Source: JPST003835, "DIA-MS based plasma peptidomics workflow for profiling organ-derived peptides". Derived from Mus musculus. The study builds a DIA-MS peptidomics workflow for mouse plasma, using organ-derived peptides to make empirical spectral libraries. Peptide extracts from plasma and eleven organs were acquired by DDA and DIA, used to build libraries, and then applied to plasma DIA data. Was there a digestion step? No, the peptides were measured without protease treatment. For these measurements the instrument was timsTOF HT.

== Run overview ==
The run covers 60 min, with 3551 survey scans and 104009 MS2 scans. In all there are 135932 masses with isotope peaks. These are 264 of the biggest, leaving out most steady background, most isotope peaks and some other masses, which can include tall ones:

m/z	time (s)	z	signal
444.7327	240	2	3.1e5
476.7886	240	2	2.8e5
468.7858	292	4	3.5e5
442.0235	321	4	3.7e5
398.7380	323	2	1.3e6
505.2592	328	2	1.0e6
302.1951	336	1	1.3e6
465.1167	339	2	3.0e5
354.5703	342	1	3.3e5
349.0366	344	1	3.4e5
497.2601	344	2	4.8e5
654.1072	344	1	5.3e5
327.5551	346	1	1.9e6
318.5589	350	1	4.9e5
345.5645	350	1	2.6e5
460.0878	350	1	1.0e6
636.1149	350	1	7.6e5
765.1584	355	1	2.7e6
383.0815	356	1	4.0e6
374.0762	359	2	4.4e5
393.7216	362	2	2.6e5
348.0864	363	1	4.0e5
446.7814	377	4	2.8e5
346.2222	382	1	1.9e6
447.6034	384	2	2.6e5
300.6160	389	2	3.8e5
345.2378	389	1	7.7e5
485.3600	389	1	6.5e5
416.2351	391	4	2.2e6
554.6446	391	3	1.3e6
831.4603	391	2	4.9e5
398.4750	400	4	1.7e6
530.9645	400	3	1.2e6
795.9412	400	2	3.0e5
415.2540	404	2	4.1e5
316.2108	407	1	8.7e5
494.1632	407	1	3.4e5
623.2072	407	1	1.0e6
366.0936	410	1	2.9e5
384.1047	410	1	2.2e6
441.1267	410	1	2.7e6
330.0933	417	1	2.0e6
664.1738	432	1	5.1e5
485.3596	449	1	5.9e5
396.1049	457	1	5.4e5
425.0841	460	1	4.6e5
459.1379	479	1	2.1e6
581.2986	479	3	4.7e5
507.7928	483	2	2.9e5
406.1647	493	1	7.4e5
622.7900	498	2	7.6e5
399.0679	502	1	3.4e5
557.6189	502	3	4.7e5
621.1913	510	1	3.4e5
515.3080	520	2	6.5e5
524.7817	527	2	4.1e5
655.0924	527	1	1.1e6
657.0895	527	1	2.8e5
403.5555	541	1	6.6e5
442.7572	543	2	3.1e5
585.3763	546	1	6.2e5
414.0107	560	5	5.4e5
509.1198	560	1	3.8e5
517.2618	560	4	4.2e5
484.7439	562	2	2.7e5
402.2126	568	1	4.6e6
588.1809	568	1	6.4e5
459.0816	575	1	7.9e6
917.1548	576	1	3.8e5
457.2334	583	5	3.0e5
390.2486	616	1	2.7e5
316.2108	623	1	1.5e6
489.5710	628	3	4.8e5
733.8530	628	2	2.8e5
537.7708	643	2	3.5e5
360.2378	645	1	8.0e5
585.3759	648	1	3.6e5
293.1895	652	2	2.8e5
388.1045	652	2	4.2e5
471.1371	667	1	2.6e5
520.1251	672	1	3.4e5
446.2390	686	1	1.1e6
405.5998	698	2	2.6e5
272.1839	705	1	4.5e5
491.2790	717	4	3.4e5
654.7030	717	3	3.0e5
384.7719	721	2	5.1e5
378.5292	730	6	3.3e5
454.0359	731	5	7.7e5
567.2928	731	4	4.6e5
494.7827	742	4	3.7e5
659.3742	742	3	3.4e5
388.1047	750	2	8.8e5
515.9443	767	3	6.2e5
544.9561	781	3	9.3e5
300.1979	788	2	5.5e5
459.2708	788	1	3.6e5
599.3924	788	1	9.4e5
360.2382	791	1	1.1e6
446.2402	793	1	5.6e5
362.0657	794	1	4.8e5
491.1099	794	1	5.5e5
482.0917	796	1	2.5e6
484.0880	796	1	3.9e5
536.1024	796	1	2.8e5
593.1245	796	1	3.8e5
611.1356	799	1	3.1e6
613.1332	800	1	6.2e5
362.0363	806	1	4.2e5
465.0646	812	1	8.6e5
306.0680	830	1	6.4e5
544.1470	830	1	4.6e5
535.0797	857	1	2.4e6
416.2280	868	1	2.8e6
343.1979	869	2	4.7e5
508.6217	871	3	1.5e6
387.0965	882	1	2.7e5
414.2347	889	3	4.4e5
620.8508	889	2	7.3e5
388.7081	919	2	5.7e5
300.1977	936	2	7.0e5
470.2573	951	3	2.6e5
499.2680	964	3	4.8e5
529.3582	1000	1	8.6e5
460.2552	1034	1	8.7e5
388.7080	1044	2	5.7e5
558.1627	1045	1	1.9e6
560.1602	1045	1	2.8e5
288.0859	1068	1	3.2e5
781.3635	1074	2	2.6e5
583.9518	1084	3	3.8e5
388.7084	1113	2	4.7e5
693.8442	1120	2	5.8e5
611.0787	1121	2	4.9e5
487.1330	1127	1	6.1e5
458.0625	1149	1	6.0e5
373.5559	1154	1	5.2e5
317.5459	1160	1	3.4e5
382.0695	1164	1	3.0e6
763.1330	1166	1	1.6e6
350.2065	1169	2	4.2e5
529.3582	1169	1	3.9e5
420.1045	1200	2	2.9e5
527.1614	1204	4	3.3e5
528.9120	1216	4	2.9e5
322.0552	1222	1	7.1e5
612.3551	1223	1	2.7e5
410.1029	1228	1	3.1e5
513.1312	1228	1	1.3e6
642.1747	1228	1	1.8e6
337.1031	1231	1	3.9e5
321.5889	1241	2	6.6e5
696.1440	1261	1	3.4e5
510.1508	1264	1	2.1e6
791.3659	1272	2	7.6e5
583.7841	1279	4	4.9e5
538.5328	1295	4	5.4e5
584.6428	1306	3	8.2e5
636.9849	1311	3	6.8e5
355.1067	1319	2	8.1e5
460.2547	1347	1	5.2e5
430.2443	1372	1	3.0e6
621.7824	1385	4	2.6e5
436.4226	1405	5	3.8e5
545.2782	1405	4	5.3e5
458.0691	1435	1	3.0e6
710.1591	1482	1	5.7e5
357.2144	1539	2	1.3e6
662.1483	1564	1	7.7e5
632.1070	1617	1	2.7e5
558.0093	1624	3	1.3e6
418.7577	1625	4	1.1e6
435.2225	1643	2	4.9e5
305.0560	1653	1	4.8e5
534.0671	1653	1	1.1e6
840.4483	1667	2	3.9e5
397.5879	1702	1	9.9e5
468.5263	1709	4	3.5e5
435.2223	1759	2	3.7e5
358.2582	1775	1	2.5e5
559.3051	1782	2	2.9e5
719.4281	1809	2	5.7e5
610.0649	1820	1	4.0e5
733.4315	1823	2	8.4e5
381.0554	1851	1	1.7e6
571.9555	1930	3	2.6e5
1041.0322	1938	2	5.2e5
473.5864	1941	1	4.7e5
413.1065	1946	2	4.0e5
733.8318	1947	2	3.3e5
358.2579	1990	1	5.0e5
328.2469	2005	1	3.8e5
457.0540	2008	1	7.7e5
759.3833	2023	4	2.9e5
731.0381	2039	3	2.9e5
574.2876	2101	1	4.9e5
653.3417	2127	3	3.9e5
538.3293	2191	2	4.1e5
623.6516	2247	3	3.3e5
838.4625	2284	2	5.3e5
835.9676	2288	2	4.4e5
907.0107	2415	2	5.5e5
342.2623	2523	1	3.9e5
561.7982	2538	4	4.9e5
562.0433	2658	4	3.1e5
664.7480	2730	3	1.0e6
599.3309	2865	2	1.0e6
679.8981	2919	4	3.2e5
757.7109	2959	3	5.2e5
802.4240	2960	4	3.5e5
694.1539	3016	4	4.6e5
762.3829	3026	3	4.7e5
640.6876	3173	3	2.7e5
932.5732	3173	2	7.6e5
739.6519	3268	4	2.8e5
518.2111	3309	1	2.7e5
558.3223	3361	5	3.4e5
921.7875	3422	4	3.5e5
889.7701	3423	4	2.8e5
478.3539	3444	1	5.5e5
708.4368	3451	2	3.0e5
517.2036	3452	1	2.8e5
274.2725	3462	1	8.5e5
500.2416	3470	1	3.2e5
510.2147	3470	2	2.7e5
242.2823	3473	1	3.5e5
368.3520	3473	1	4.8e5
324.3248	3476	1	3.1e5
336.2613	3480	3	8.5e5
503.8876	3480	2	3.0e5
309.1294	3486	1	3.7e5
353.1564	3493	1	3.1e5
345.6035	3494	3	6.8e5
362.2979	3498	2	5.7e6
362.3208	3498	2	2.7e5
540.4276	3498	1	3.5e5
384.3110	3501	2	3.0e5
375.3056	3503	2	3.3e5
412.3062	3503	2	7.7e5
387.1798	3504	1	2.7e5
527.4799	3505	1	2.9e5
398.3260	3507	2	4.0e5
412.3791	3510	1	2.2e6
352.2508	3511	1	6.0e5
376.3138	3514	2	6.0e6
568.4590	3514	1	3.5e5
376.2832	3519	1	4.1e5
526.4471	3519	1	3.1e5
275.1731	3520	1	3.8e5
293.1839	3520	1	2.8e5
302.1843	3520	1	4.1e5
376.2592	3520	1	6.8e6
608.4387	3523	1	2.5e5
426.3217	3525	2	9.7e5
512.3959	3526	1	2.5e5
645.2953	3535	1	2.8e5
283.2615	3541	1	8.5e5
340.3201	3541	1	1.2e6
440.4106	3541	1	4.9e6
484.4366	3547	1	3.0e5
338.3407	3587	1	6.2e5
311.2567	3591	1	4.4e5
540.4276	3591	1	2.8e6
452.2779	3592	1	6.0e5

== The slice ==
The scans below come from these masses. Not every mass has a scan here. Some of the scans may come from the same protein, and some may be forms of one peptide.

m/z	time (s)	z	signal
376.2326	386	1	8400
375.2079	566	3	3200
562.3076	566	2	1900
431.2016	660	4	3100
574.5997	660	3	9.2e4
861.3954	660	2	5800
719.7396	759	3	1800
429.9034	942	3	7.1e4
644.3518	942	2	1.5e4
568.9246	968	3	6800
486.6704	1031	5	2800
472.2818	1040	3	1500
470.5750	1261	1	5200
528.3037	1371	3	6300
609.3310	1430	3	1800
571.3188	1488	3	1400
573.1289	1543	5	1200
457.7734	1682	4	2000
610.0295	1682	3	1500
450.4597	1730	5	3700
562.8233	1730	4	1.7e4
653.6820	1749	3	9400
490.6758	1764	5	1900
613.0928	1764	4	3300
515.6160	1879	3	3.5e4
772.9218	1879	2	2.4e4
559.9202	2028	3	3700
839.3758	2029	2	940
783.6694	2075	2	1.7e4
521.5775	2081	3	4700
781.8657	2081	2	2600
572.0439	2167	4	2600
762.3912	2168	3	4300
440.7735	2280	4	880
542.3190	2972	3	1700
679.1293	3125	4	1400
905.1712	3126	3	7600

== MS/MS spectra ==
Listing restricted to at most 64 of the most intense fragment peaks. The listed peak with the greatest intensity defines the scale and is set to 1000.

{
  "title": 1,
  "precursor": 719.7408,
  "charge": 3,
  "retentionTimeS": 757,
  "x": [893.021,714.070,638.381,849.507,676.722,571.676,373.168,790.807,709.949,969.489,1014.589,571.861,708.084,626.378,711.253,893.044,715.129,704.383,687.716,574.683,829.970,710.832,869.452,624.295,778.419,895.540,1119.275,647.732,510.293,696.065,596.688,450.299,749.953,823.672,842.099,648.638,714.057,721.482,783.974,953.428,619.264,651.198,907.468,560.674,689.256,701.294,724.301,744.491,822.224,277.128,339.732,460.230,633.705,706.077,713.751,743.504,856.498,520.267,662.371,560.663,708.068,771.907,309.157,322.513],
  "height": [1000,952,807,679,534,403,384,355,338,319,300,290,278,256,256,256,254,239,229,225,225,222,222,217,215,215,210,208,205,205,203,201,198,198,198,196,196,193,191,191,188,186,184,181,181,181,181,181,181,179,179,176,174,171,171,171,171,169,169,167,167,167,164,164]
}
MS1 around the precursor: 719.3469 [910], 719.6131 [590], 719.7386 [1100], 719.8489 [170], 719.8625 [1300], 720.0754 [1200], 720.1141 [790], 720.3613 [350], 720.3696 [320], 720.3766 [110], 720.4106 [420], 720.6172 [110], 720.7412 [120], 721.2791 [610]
Suggested sequence: [Acetyl]-SDKSDLKAELERKKQRLA
Confidence: 70%
Next best: none of these (confidence 30%)
Protein: Cytoplasmic dynein 1 intermediate chain 2 (Dync1i2, O88487) (or a close relative), if the peptide is right
Fragment annotation: 450.299 is y7++; 849.507 is y14++; 893.021 is y15++; 638.381 is y16+++; 1014.589 is y17++; 676.722 is y17+++; 373.168 is b3+; 771.907 is b13++; 869.452 is b8-H2O+; 714.057 is prec-NH3+++

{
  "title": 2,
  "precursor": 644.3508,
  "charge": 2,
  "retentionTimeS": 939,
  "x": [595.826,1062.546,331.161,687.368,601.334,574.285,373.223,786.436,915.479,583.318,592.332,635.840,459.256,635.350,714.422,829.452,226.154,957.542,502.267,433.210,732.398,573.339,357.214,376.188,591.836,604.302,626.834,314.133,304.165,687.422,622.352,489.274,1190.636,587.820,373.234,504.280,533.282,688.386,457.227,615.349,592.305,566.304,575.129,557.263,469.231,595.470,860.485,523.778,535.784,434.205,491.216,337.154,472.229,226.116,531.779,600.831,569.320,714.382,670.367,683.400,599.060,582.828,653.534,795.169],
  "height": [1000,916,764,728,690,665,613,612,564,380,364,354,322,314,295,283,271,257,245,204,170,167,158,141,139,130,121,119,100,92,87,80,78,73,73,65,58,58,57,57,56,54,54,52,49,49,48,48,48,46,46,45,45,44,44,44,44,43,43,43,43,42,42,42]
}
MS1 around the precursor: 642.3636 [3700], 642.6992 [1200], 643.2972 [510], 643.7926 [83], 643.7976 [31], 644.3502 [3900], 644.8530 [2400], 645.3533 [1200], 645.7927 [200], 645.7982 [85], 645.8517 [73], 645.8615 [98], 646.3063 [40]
Suggested sequence: PKFEVIDKPQS
Confidence: 99%
Protein: ATP synthase peripheral stalk subunit F6, mitochondrial (Atp5pf, P97450)
Fragment annotation: 331.161 is y3+; 459.256 is y4+; 574.285 is y5+; 687.368 is y6+; 786.436 is y7+; 915.479 is y8+; 1062.546 is y9+; 531.779 is y9++; 1190.636 is y10+; 595.826 is y10++; 226.154 is b2+; 373.223 is b3+; 502.267 is b4+; 601.334 is b5+; 714.422 is b6+; 829.452 is b7+; 957.542 is b8+; 591.836 is b10++; 314.133 is y3-NH3+; 557.263 is y5-NH3+; 583.318 is b5-H2O+; 582.828 is b10-H2O++; 573.339 is a5+; 635.350 is prec-H2O++; 635.840 is prec-NH3++; 357.214 is internal IDK; 376.188 is internal FEV; 457.227 is internal EVID; 489.274 is internal FEVI; 504.280 is internal KFEV

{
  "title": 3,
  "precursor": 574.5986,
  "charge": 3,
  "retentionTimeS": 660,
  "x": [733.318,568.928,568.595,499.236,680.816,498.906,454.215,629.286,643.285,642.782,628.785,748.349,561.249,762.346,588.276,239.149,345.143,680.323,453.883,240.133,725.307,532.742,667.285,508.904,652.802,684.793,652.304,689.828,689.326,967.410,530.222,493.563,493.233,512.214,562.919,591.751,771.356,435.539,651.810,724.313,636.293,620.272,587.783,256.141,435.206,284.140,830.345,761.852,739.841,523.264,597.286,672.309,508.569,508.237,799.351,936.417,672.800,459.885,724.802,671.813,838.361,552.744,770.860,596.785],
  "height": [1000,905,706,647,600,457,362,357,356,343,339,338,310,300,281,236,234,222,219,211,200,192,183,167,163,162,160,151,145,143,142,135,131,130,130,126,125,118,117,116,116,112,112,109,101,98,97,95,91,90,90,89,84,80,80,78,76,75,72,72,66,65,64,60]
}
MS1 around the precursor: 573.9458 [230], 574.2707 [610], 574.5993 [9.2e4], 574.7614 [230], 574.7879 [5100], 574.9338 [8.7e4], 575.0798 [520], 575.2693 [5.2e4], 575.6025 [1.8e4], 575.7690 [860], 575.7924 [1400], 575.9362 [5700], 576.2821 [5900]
Suggested sequence: QKPWSQHYHQGYY
Confidence: 99%
Protein: Heterogeneous nuclear ribonucleoprotein U (Hnrnpu, Q8VEK3)
Fragment annotation: 345.143 is y2+; 530.222 is y4+; 667.285 is y5+; 830.345 is y6+; 967.410 is y7+; 591.751 is y9++; 684.793 is y10++; 733.318 is y11++; 596.785 is b9++; 689.326 is b11++; 770.860 is b12++; 512.214 is y4-H2O+; 724.313 is y11-H2O++; 724.802 is y11-NH3++; 239.149 is b2-H2O+; 240.133 is b2-NH3+; 523.264 is b4-NH3+; 587.783 is b9-H2O++; 588.276 is b9-NH3++; 651.810 is b10-H2O++; 652.304 is b10-NH3++; 680.323 is b11-H2O++; 680.816 is b11-NH3++; 761.852 is b12-H2O++; 762.346 is b12-NH3++; 568.595 is prec-H2O+++; 568.928 is prec-NH3+++; 284.140 is internal PW; 636.293 is internal PWSQH; 799.351 is internal PWSQHY; 652.802 is b10-NH3++ iso1; 689.828 is b11++ iso1

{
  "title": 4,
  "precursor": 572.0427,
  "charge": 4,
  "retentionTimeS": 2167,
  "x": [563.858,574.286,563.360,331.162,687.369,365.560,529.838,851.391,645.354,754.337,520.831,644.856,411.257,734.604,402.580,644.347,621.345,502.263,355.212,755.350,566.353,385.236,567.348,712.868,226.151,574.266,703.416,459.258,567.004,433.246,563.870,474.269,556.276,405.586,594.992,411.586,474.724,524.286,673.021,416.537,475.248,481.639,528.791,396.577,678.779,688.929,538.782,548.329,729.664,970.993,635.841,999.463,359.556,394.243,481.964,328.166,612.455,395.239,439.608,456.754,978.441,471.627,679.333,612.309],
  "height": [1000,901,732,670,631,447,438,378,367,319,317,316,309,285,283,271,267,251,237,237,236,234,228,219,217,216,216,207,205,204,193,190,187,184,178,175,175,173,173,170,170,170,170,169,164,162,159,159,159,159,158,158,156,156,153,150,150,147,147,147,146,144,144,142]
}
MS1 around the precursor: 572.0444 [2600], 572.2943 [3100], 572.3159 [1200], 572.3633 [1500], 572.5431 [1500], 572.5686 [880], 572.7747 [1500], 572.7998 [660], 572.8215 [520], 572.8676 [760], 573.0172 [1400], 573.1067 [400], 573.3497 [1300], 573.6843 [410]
Compared with scan 2, this peptide measures about 997.45 Da heavier. The peaks in common include scan 2's y3+, y4+, y5+ and y6+.
Suggested sequence: FPTFKFDDPKFEVIDKPQS
Confidence: 90%
Protein: ATP synthase peripheral stalk subunit F6, mitochondrial (Atp5pf, P97450)
Fragment annotation: 331.162 is y3+; 459.258 is y4+; 574.286 is y5+; 687.369 is y6+; 644.347 is y11++; 621.345 is b5+; 612.309 is b10++; 556.276 is y5-H2O+; 635.841 is y11-NH3++; 328.166 is b3-H2O+; 474.269 is internal PTFK; 502.263 is internal PKFE; 524.286 is internal TFKF

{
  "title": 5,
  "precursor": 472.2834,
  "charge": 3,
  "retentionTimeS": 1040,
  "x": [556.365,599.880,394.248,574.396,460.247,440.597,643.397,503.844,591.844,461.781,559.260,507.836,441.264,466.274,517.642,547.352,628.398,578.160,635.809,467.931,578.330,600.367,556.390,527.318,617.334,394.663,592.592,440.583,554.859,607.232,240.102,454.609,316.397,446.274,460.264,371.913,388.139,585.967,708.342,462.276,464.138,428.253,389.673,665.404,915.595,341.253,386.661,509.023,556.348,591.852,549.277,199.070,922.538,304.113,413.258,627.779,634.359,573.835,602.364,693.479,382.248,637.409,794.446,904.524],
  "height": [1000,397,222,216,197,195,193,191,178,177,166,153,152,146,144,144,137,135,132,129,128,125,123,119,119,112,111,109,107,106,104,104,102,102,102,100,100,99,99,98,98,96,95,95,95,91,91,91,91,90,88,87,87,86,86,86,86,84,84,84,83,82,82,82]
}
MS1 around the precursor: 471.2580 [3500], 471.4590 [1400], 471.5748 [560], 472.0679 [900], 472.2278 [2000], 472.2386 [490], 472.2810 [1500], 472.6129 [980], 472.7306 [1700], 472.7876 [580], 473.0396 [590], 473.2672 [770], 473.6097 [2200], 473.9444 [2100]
Suggested sequence: [Acetyl]-SSSPVNVKKLKVS
Confidence: 99%
Protein: Heterogeneous nuclear ribonucleoprotein U (Hnrnpu, Q8VEK3)
Fragment annotation: 574.396 is y5+; 915.595 is y8+; 507.836 is y9++; 556.365 is y10++; 599.880 is y11++; 643.397 is y12++; 304.113 is b3+; 556.390 is y5-H2O+; 547.352 is y10-H2O++; 199.070 is b2-H2O+; 466.274 is prec-H2O+++; 341.253 is internal LKV

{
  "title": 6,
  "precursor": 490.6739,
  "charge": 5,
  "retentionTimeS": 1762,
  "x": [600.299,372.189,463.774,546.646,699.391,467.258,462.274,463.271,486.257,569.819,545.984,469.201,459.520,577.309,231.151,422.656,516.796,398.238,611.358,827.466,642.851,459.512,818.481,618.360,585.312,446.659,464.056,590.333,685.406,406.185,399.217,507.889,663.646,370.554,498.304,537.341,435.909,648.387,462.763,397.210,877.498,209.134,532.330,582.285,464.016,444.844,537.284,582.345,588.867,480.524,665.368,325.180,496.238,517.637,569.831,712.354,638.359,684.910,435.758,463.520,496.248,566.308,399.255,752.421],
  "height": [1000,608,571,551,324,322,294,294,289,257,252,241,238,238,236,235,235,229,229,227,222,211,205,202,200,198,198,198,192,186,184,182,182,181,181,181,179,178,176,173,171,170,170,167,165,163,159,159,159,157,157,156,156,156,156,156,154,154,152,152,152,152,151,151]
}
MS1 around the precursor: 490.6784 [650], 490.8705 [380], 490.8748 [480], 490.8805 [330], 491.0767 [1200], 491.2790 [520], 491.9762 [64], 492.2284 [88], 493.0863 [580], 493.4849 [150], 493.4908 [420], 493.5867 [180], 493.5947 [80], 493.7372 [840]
Suggested sequence: NKELDPVQKLFVDKIREYKS
Confidence: 90%
Protein: ATP synthase peripheral stalk subunit F6, mitochondrial (Atp5pf, P97450)
Fragment annotation: 397.210 is y3+; 462.274 is y7++; 642.851 is y10++; 699.391 is y11++; 827.466 is y13++; 372.189 is b3+; 600.299 is b5+; 467.258 is b4-H2O+; 582.285 is b5-H2O+; 486.257 is internal KELD; 577.309 is internal REYK

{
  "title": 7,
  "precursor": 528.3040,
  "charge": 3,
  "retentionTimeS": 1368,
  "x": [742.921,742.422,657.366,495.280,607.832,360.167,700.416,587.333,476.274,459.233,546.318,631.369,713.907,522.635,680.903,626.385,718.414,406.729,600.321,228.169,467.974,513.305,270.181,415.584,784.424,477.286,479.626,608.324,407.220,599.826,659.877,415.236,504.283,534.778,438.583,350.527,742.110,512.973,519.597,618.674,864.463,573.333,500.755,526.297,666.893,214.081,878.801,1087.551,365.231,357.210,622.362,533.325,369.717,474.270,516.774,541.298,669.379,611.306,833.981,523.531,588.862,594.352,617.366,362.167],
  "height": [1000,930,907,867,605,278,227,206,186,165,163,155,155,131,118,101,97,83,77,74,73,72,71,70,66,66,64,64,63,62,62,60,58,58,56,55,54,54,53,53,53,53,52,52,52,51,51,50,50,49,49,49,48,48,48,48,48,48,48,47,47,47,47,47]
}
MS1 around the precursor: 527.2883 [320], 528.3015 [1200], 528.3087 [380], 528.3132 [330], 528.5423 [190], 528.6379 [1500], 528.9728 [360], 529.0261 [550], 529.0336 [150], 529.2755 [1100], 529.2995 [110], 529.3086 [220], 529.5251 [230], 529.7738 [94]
Suggested sequence: VGIVKEEQLKVHGF
Confidence: 99%
Protein: Eukaryotic translation initiation factor 1b (Eif1b, Q9CXU9)
Fragment annotation: 360.167 is y3+; 459.233 is y4+; 587.333 is y5+; 700.416 is y6+; 607.832 is y10++; 657.366 is y11++; 713.907 is y12++; 476.274 is y12+++; 742.422 is y13++; 495.280 is y13+++; 270.181 is b3+; 626.385 is b6+; 680.903 is b12++; 534.778 is y9-H2O++; 522.635 is prec-NH3+++; 228.169 is internal VK; 365.231 is internal KVH; 742.921 is y13++ iso1

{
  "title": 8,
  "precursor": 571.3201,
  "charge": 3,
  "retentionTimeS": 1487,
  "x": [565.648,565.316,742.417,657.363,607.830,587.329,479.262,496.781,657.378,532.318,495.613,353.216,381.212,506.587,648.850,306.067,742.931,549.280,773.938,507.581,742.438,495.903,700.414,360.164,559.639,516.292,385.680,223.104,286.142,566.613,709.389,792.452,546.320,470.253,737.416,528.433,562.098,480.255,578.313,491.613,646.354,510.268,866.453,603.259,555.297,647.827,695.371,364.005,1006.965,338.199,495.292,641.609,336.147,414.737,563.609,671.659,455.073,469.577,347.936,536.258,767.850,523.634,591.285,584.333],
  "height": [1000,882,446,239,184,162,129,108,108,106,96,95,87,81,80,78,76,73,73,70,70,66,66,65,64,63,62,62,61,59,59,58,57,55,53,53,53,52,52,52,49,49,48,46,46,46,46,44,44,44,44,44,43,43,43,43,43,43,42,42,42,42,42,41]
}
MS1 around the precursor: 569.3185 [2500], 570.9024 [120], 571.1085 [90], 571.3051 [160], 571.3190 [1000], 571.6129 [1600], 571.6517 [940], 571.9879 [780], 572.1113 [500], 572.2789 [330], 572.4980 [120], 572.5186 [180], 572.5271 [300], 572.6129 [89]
Against scan 7, this peptide measures about 129.05 Da heavier. Shared peaks include that scan's y3+, y5+, y6+, y10++, y11++ and y13++.
Suggested sequence: EVGIVKEEQLKVHGF
Confidence: 99%
Protein: Eukaryotic translation initiation factor 1b (Eif1b, Q9CXU9)
Fragment annotation: 223.104 is y2+; 360.164 is y3+; 587.329 is y5+; 700.414 is y6+; 414.737 is y7++; 479.262 is y8++; 607.830 is y10++; 657.363 is y11++; 742.417 is y13++; 286.142 is b3+; 773.938 is b14++; 470.253 is y8-H2O++; 648.850 is y11-NH3++; 381.212 is b4-H2O+; 737.416 is b7-H2O+; 866.453 is b8-H2O+; 565.316 is prec-H2O+++; 565.648 is prec-NH3+++

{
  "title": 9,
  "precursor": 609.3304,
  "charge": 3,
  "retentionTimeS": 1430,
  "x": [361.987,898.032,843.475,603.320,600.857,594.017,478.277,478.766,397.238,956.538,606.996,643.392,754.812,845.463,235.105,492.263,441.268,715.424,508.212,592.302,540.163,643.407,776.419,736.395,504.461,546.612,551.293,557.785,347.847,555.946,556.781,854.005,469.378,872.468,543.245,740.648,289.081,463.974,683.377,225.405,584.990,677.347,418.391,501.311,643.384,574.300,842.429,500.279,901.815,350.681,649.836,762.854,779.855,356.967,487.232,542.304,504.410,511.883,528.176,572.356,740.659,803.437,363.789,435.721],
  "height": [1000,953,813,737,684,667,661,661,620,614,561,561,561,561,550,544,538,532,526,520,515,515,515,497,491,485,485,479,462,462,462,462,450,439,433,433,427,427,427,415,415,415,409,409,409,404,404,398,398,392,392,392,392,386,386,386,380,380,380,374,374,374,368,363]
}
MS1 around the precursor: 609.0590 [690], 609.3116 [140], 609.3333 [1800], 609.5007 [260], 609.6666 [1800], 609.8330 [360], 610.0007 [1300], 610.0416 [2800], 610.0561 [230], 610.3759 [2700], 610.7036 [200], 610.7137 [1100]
Suggested sequence: MRQKYYIEAAARGLVG
Confidence: 90%
Protein: UPF0711 protein C18orf21 homolog (Q5XFZ0)
Fragment annotation: 501.311 is y5+; 572.356 is y6+; 643.392 is y7+; 843.475 is y9+; 435.721 is b6++; 492.263 is b7++; 556.781 is b8++; 592.302 is b9++; 603.320 is prec-H2O+++

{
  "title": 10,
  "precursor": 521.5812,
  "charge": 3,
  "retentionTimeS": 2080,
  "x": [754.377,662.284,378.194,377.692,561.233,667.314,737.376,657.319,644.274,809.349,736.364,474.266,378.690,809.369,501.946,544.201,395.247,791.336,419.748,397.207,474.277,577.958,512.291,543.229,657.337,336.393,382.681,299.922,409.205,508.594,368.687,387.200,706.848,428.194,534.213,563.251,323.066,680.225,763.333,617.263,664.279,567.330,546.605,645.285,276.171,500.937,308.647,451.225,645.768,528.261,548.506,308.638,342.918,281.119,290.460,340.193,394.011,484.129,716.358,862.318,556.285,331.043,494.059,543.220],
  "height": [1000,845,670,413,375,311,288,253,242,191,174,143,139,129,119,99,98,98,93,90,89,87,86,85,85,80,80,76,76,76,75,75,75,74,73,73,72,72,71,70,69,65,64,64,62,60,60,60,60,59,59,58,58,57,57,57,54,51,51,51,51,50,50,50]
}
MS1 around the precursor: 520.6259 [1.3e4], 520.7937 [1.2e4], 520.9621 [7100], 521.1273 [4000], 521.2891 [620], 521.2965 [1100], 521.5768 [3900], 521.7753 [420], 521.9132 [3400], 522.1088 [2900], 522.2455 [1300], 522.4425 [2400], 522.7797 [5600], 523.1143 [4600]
Suggested sequence: KGEMDTFPTFKFD
Confidence: 99%
Protein: ATP synthase peripheral stalk subunit F6, mitochondrial (Atp5pf, P97450)
Fragment annotation: 409.205 is y3+; 556.285 is y4+; 657.319 is y5+; 754.377 is y6+; 377.692 is y6++; 451.225 is y7++; 561.233 is b5+; 281.119 is b5++; 662.284 is b6+; 809.349 is b7+; 736.364 is y6-H2O+; 368.687 is y6-H2O++; 428.194 is b4-H2O+; 543.220 is b5-H2O+; 544.201 is b5-NH3+; 644.274 is b6-H2O+; 791.336 is b7-H2O+; 276.171 is internal FK

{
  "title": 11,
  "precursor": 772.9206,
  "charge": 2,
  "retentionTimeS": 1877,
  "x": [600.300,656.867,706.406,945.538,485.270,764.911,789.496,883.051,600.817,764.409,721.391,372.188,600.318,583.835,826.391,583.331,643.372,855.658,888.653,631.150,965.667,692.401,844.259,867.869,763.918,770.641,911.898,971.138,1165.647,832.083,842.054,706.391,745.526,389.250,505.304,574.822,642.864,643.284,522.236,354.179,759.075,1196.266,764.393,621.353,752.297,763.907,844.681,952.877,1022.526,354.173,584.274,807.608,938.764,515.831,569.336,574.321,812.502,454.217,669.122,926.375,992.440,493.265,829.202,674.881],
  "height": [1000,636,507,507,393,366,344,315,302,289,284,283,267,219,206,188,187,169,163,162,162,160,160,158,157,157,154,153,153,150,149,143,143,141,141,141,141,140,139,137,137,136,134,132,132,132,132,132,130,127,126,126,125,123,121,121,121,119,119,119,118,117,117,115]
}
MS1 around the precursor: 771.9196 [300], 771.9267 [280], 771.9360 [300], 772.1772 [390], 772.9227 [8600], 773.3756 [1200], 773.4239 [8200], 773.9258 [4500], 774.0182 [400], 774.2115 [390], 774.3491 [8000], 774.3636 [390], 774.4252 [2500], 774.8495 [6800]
Suggested sequence: NKELDPVQKLFVD
Confidence: 99%
Protein: ATP synthase peripheral stalk subunit F6, mitochondrial (Atp5pf, P97450)
Fragment annotation: 493.265 is y4+; 621.353 is y5+; 945.538 is y8+; 372.188 is b3+; 485.270 is b4+; 600.300 is b5+; 1165.647 is b10+; 583.331 is b10++; 656.867 is b11++; 706.406 is b12++; 354.179 is b3-H2O+; 574.321 is b10-H2O++; 574.822 is b10-NH3++; 763.918 is prec-H2O++; 764.409 is prec-NH3++; 583.835 is b10++ iso1; 764.911 is prec-NH3++ iso1

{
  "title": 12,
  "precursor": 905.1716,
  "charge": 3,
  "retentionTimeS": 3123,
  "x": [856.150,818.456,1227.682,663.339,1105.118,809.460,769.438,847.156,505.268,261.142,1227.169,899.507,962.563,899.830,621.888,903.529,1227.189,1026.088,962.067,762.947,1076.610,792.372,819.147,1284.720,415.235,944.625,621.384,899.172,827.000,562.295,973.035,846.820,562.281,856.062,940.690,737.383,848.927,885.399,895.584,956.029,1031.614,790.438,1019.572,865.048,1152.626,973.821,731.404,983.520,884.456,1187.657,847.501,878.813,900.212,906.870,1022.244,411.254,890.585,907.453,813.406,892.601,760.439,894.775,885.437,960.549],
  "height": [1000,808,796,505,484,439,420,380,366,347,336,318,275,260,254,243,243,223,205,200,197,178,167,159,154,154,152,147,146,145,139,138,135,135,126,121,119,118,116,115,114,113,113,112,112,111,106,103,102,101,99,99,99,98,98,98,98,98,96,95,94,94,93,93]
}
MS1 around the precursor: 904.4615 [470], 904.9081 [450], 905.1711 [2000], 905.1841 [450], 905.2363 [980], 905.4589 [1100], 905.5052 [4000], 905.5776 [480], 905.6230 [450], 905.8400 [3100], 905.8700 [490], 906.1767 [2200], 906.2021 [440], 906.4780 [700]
Suggested sequence: [Acetyl]-ALLAEHLLKPLPADRQIETGPFLE
Confidence: 99%
Protein: Glycolipid transfer protein (Gltp, Q9JL62)
Fragment annotation: 261.142 is y2+; 505.268 is y4+; 562.281 is y5+; 663.339 is y6+; 792.372 is y7+; 1187.657 is y21++; 411.254 is b4+; 790.438 is b7+; 903.529 is b8+; 1031.614 is b9+; 621.384 is b11++; 762.947 is b14++; 1026.088 is b18++; 1076.610 is b19++; 1105.118 is b20++; 1227.189 is b22++; 899.172 is prec-H2O+++; 899.507 is prec-NH3+++; 415.235 is internal GPFL

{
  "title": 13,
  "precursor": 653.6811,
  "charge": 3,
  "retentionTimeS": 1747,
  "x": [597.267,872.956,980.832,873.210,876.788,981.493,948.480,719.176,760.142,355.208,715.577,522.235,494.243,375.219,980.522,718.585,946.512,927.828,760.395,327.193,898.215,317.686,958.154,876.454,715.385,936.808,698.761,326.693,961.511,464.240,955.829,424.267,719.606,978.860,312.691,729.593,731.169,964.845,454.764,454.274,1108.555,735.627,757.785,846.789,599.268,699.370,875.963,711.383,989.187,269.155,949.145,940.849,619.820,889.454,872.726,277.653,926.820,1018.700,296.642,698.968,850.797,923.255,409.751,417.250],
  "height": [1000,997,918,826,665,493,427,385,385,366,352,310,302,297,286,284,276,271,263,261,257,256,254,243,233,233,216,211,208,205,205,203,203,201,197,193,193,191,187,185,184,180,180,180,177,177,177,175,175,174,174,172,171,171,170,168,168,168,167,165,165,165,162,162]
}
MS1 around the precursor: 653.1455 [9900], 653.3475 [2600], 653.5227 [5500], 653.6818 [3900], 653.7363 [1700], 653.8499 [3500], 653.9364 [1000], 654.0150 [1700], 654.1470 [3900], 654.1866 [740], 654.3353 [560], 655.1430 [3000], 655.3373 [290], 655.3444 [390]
Suggested sequence: none found

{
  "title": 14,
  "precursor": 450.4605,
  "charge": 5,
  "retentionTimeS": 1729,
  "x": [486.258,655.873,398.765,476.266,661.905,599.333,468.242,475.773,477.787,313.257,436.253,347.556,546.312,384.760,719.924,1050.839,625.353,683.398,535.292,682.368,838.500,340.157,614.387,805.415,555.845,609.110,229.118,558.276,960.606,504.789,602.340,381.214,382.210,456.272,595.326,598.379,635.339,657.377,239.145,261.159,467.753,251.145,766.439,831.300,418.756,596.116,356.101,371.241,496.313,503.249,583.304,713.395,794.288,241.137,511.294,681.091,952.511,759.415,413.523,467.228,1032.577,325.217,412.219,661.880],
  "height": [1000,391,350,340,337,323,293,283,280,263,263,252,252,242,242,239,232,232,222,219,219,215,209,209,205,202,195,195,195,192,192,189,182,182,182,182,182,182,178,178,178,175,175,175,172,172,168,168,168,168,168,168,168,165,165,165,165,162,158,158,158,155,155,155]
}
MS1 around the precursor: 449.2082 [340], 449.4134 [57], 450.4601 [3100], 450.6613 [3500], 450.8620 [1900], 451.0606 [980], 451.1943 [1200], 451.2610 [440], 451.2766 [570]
Suggested sequence: KELDPVQKLFVDKIREYK
Confidence: 99%
Protein: ATP synthase peripheral stalk subunit F6, mitochondrial (Atp5pf, P97450)
Fragment annotation: 595.326 is y4+; 418.756 is y6++; 476.266 is y7++; 599.333 is y9++; 655.873 is y10++; 719.924 is y11++; 486.258 is b4+; 583.304 is b5+; 682.368 is b6+; 467.753 is y7-NH3++; 1032.577 is y8-H2O+; 468.242 is b4-H2O+

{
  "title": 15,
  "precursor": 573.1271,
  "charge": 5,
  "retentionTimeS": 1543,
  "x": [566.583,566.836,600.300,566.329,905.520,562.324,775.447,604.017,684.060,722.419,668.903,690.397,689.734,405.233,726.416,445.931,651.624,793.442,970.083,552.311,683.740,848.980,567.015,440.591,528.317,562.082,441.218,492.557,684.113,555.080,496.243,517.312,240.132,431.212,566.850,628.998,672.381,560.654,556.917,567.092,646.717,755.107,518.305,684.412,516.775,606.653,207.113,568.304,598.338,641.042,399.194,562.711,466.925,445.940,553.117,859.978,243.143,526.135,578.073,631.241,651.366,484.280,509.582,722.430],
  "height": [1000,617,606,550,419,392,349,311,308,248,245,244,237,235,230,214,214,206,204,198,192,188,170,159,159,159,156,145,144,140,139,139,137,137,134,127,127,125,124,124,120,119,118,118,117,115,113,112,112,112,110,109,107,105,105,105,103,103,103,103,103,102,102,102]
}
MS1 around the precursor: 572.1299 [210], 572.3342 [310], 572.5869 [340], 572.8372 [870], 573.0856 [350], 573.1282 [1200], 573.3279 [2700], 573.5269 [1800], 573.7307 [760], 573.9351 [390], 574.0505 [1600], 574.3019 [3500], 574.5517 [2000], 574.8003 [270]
Against scan 6, the neutral mass is about 412.27 Da heavier. Shared peaks include scan 6's b5+. Shifted by that mass, divided by the ion's charge: that scan's y10++ to 848.980 (y13++ here), y11++ to 905.520 (y14++ here).
Suggested sequence: NKELDPVQKLFVDKIREYKSKRQ
Confidence: 99%
Protein: ATP synthase peripheral stalk subunit F6, mitochondrial (Atp5pf, P97450)
Fragment annotation: 518.305 is y4+; 405.233 is y6++; 445.931 is y10+++; 484.280 is y11+++; 775.447 is y12++; 848.980 is y13++; 566.329 is y13+++; 905.520 is y14++; 604.017 is y14+++; 646.717 is y15+++; 722.419 is y17+++; 243.143 is b2+; 600.300 is b5+; 552.311 is b14+++; 517.312 is internal QKLF

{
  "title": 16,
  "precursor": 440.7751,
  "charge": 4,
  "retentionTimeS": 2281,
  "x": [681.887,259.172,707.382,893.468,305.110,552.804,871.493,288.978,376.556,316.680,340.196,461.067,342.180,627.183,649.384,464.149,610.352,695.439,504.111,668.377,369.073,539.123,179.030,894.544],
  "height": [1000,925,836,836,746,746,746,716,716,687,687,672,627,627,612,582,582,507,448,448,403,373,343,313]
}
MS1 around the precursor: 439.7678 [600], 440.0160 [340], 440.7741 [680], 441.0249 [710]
Suggested sequence: no peptide assigned

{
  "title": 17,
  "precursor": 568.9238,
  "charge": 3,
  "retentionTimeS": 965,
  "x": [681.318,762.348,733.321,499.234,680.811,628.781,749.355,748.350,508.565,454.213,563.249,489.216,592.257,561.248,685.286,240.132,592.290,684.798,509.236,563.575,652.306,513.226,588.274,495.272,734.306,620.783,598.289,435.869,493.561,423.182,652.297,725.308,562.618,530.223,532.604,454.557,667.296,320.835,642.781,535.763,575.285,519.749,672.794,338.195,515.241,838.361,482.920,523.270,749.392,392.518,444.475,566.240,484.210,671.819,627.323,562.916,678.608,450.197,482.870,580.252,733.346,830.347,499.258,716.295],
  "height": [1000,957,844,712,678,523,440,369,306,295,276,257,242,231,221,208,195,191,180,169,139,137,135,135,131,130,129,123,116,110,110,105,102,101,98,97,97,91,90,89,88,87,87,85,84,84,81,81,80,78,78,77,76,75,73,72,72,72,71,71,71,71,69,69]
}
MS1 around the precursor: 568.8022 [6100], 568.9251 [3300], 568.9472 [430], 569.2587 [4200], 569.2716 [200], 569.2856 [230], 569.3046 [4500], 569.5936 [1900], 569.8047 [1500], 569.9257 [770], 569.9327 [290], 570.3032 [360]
Compared with scan 3, this peptide measures about 17.02 Da lighter. Shared peaks include scan 3's y4+, y5+, y6+, y10++ and y11++. Shifted by that mass, divided by the ion's charge: that scan's b9++ to 588.274, b11++ to 680.811, b12++ to 762.348.
Suggested sequence: [Gln->pyro-Glu]-QKPWSQHYHQGYY
Confidence: 99%
Protein: Heterogeneous nuclear ribonucleoprotein U (Hnrnpu, Q8VEK3)
Fragment annotation: 530.223 is y4+; 667.296 is y5+; 830.347 is y6+; 484.210 is y7++; 684.798 is y10++; 733.321 is y11++; 489.216 is y11+++; 240.132 is b2+; 523.270 is b4+; 519.749 is b8++; 588.274 is b9++; 652.306 is b10++; 680.811 is b11++; 762.348 is b12++; 592.290 is b5-H2O+; 671.819 is b11-H2O++; 495.272 is a4+; 562.916 is prec-H2O+++; 563.249 is prec-NH3+++; 499.234 is internal PWSQ; 681.318 is b11++ iso1

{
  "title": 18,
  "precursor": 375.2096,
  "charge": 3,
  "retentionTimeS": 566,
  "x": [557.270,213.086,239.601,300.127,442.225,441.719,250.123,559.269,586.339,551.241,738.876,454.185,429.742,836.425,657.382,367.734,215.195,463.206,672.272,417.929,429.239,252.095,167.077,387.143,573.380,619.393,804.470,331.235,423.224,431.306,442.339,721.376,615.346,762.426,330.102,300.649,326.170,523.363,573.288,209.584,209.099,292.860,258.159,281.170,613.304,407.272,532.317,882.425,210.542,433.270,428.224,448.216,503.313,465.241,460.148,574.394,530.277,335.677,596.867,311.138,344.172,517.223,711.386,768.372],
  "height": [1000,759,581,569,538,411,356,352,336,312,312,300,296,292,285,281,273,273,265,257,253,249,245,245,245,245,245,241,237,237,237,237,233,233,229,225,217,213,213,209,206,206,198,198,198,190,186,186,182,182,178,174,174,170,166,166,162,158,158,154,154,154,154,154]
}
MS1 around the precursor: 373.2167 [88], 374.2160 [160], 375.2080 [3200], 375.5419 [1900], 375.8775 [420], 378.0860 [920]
Suggested sequence: KLPDLEKSGH
Confidence: 90%
Protein: Golgi-resident adenosine 3',5'-bisphosphate 3'-phosphatase (Bpnt2, Q80V26)
Fragment annotation: 300.127 is y3+; 428.224 is y4+; 557.270 is y5+; 335.677 is y6++; 882.425 is y8+; 441.719 is y8++

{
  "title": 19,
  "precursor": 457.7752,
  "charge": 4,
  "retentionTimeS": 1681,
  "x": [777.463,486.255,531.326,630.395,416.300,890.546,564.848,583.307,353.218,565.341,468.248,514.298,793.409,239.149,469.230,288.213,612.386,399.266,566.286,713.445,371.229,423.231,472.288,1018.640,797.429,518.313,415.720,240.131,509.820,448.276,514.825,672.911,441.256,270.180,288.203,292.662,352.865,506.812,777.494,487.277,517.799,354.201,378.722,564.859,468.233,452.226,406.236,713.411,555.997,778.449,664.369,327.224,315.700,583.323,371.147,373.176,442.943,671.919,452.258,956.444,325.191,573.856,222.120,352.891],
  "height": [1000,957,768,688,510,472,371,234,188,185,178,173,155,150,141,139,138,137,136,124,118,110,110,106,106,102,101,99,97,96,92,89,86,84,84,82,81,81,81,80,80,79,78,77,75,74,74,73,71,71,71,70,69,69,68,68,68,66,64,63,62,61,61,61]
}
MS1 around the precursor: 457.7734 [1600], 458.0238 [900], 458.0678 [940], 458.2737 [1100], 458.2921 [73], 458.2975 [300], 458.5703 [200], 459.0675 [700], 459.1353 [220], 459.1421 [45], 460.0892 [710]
Relative to scan 14, the neutral mass is about 420.19 Da lighter. The peaks in common include scan 14's b4+ and b5+. Shifted by that mass, divided by the ion's charge: scan 14's y11++ to 509.820 (y8++ here).
Suggested sequence: KELDPVQKLFVDKIR
Confidence: 99%
Protein: ATP synthase peripheral stalk subunit F6, mitochondrial (Atp5pf, P97450)
Fragment annotation: 288.203 is y2+; 416.300 is y3+; 531.326 is y4+; 630.395 is y5+; 315.700 is y5++; 777.463 is y6+; 890.546 is y7+; 1018.640 is y8+; 509.820 is y8++; 573.856 is y9++; 671.919 is y11++; 448.276 is y11+++; 371.229 is b3+; 486.255 is b4+; 583.307 is b5+; 514.298 is b13+++; 399.266 is y3-NH3+; 612.386 is y5-H2O+; 564.848 is y9-H2O++; 565.341 is y9-NH3++; 240.131 is b2-H2O+; 353.218 is b3-H2O+; 354.201 is b3-NH3+; 468.248 is b4-H2O+; 469.230 is b4-NH3+; 566.286 is b5-NH3+; 664.369 is b6-H2O+; 793.409 is b7-NH3+; 517.799 is b9-NH3++

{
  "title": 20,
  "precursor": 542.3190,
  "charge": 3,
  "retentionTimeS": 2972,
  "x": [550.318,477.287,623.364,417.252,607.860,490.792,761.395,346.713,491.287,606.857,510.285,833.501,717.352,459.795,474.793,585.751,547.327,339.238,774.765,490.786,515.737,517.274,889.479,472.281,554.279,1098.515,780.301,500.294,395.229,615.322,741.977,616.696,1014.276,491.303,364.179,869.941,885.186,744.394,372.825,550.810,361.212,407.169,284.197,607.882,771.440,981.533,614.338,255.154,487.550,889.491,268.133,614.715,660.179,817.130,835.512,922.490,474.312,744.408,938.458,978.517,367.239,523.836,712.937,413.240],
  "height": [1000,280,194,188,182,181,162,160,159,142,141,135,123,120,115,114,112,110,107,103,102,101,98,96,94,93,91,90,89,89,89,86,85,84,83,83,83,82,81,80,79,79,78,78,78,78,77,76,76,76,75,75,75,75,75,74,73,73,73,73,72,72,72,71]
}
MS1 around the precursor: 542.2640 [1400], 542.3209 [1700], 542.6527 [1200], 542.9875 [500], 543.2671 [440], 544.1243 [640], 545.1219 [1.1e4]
Suggested sequence: EAVILPIKFPHLFT
Confidence: 99%
Protein: Vacuolar protein sorting-associated protein 4A (Vps4a, Q8VEJ9) (or a close relative)
Fragment annotation: 517.274 is y4+; 614.338 is y5+; 761.395 is y6+; 889.491 is y7+; 550.318 is y9++; 606.857 is y10++; 712.937 is y12++; 413.240 is b4+; 623.364 is b6+; 395.229 is b4-H2O+; 284.197 is internal AVI; 339.238 is internal PIK; 510.285 is internal KFPH

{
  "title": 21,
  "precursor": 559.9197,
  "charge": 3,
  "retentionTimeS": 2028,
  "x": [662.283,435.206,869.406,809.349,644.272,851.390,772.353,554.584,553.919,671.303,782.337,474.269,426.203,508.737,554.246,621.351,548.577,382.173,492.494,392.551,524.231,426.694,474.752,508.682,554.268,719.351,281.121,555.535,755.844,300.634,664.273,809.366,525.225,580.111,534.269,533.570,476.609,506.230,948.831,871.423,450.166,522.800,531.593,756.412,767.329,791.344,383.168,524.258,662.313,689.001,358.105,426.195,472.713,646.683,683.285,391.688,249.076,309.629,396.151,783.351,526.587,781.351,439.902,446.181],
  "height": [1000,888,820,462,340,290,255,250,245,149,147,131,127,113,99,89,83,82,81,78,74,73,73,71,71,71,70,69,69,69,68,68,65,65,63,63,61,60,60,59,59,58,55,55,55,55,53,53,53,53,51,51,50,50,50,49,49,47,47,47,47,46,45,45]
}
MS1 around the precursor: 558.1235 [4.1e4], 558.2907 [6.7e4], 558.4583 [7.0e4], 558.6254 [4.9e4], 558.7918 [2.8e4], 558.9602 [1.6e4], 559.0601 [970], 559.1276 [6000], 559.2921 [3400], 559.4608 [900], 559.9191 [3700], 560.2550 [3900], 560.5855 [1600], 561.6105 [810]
Relative to scan 10, this peptide measures about 115.02 Da heavier. Shared peaks include scan 10's b5++, b6+ and b7+. Shifted by that mass, divided by the ion's charge: that scan's y3+ to 524.231 (y4+ here), y4+ to 671.303 (y5+ here), y6+ to 869.406 (y7+ here), y6++ to 435.206 (y7++ here), y7++ to 508.737 (y8++ here).
Suggested sequence: KGEMDTFPTFKFDD
Confidence: 99%
Protein: ATP synthase peripheral stalk subunit F6, mitochondrial (Atp5pf, P97450)
Fragment annotation: 524.231 is y4+; 671.303 is y5+; 772.353 is y6+; 869.406 is y7+; 435.206 is y7++; 508.737 is y8++; 281.121 is b5++; 662.283 is b6+; 809.349 is b7+; 506.230 is y4-H2O+; 851.390 is y7-H2O+; 426.203 is y7-H2O++; 426.694 is y7-NH3++; 644.272 is b6-H2O+; 791.344 is b7-H2O+; 781.351 is a7+; 553.919 is prec-H2O+++; 554.246 is prec-NH3+++; 474.269 is internal PTFK

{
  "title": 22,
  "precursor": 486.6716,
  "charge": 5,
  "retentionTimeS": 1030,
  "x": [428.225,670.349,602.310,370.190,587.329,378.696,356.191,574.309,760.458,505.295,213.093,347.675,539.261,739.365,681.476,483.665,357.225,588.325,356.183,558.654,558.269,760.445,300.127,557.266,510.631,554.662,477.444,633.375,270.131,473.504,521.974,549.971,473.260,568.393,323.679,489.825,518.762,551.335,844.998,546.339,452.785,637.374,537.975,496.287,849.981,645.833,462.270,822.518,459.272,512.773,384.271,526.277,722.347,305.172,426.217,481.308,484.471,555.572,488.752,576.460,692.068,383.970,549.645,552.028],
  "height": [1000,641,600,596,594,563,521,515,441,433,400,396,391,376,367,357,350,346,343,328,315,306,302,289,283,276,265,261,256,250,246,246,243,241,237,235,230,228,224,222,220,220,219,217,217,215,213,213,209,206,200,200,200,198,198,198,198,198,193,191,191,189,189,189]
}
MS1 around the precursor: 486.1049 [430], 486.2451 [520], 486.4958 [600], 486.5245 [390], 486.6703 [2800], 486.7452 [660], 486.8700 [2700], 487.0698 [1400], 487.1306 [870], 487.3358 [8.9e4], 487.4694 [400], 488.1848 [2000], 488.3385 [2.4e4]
Compared with scan 18, the neutral mass is about 1305.71 Da heavier. Recurring here: that scan's y3+, y4+ and y5+.
Suggested sequence: SIRMNHQALVRKLPDLEKSGH
Confidence: 90%
Protein: Golgi-resident adenosine 3',5'-bisphosphate 3'-phosphatase (Bpnt2, Q80V26)
Fragment annotation: 300.127 is y3+; 428.225 is y4+; 557.266 is y5+; 670.349 is y6+; 357.225 is b3+; 602.310 is b5+; 739.365 is b6+; 370.190 is b6++; 526.277 is b9++; 587.329 is b15+++; 539.261 is y5-H2O+; 270.131 is y5-H2O++; 722.347 is b6-NH3+; 574.309 is a5+; 384.271 is internal VRK

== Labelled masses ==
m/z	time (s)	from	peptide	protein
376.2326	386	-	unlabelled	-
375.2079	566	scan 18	KLPDLEKSGH	Bpnt2
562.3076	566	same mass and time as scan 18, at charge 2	KLPDLEKSGH	Bpnt2
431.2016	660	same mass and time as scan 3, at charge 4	QKPWSQHYHQGYY	Hnrnpu
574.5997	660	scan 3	QKPWSQHYHQGYY	Hnrnpu
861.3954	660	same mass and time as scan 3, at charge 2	QKPWSQHYHQGYY	Hnrnpu
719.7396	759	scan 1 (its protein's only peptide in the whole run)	[Acetyl]-SDKSDLKAELERKKQRLA (uncertain)	Dync1i2 (or a close relative), if the peptide is right (rests on one peptide)
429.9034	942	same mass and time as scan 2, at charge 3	PKFEVIDKPQS	Atp5pf
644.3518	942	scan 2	PKFEVIDKPQS	Atp5pf
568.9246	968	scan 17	[Gln->pyro-Glu]-QKPWSQHYHQGYY	Hnrnpu
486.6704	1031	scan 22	SIRMNHQALVRKLPDLEKSGH	Bpnt2
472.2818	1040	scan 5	[Acetyl]-SSSPVNVKKLKVS	Hnrnpu
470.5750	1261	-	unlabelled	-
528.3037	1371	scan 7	VGIVKEEQLKVHGF	Eif1b
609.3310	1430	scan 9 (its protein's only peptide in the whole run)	MRQKYYIEAAARGLVG	UPF0711 protein C18orf21 homolog (Q5XFZ0) (rests on one peptide)
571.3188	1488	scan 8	EVGIVKEEQLKVHGF	Eif1b
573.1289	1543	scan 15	NKELDPVQKLFVDKIREYKSKRQ	Atp5pf
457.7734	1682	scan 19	KELDPVQKLFVDKIR	Atp5pf
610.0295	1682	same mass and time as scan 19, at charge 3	KELDPVQKLFVDKIR	Atp5pf
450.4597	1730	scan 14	KELDPVQKLFVDKIREYK	Atp5pf
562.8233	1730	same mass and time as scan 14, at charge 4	KELDPVQKLFVDKIREYK	Atp5pf
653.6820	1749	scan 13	unlabelled	-
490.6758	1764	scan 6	NKELDPVQKLFVDKIREYKS	Atp5pf
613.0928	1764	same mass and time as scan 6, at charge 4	NKELDPVQKLFVDKIREYKS	Atp5pf
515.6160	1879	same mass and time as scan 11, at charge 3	NKELDPVQKLFVD	Atp5pf
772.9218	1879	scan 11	NKELDPVQKLFVD	Atp5pf
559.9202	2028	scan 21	KGEMDTFPTFKFDD	Atp5pf
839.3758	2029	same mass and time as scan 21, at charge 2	KGEMDTFPTFKFDD	Atp5pf
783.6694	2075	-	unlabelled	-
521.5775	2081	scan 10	KGEMDTFPTFKFD	Atp5pf
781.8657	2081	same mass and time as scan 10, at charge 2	KGEMDTFPTFKFD	Atp5pf
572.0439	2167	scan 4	FPTFKFDDPKFEVIDKPQS	Atp5pf
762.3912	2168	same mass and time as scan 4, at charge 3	FPTFKFDDPKFEVIDKPQS	Atp5pf
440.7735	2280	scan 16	unlabelled	-
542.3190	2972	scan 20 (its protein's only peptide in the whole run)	EAVILPIKFPHLFT	Vps4a (or a close relative) (rests on one peptide)
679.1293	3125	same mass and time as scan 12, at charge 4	[Acetyl]-ALLAEHLLKPLPADRQIETGPFLE	Gltp
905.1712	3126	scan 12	[Acetyl]-ALLAEHLLKPLPADRQIETGPFLE	Gltp

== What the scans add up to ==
- Scans 2, 4, 6, 10, 11, 14, 15, 19 and 21: 9 peptides of ATP synthase peripheral stalk subunit F6, mitochondrial (Atp5pf, P97450). These scans cover residues 33-55 and 84-108 of its 108 residues.
- Scans 3, 5 and 17: 2 peptides of Heterogeneous nuclear ribonucleoprotein U (Hnrnpu, Q8VEK3). These scans cover residues 2-14 and 788-800 of its 800 residues.
- Scans 7 and 8: 2 peptides of Eukaryotic translation initiation factor 1b (Eif1b, Q9CXU9). These scans cover residues 99-113 of its 113 residues.
- Scans 18 and 22: 2 peptides of Golgi-resident adenosine 3',5'-bisphosphate 3'-phosphatase (Bpnt2, Q80V26). These scans cover residues 336-356 of its 356 residues.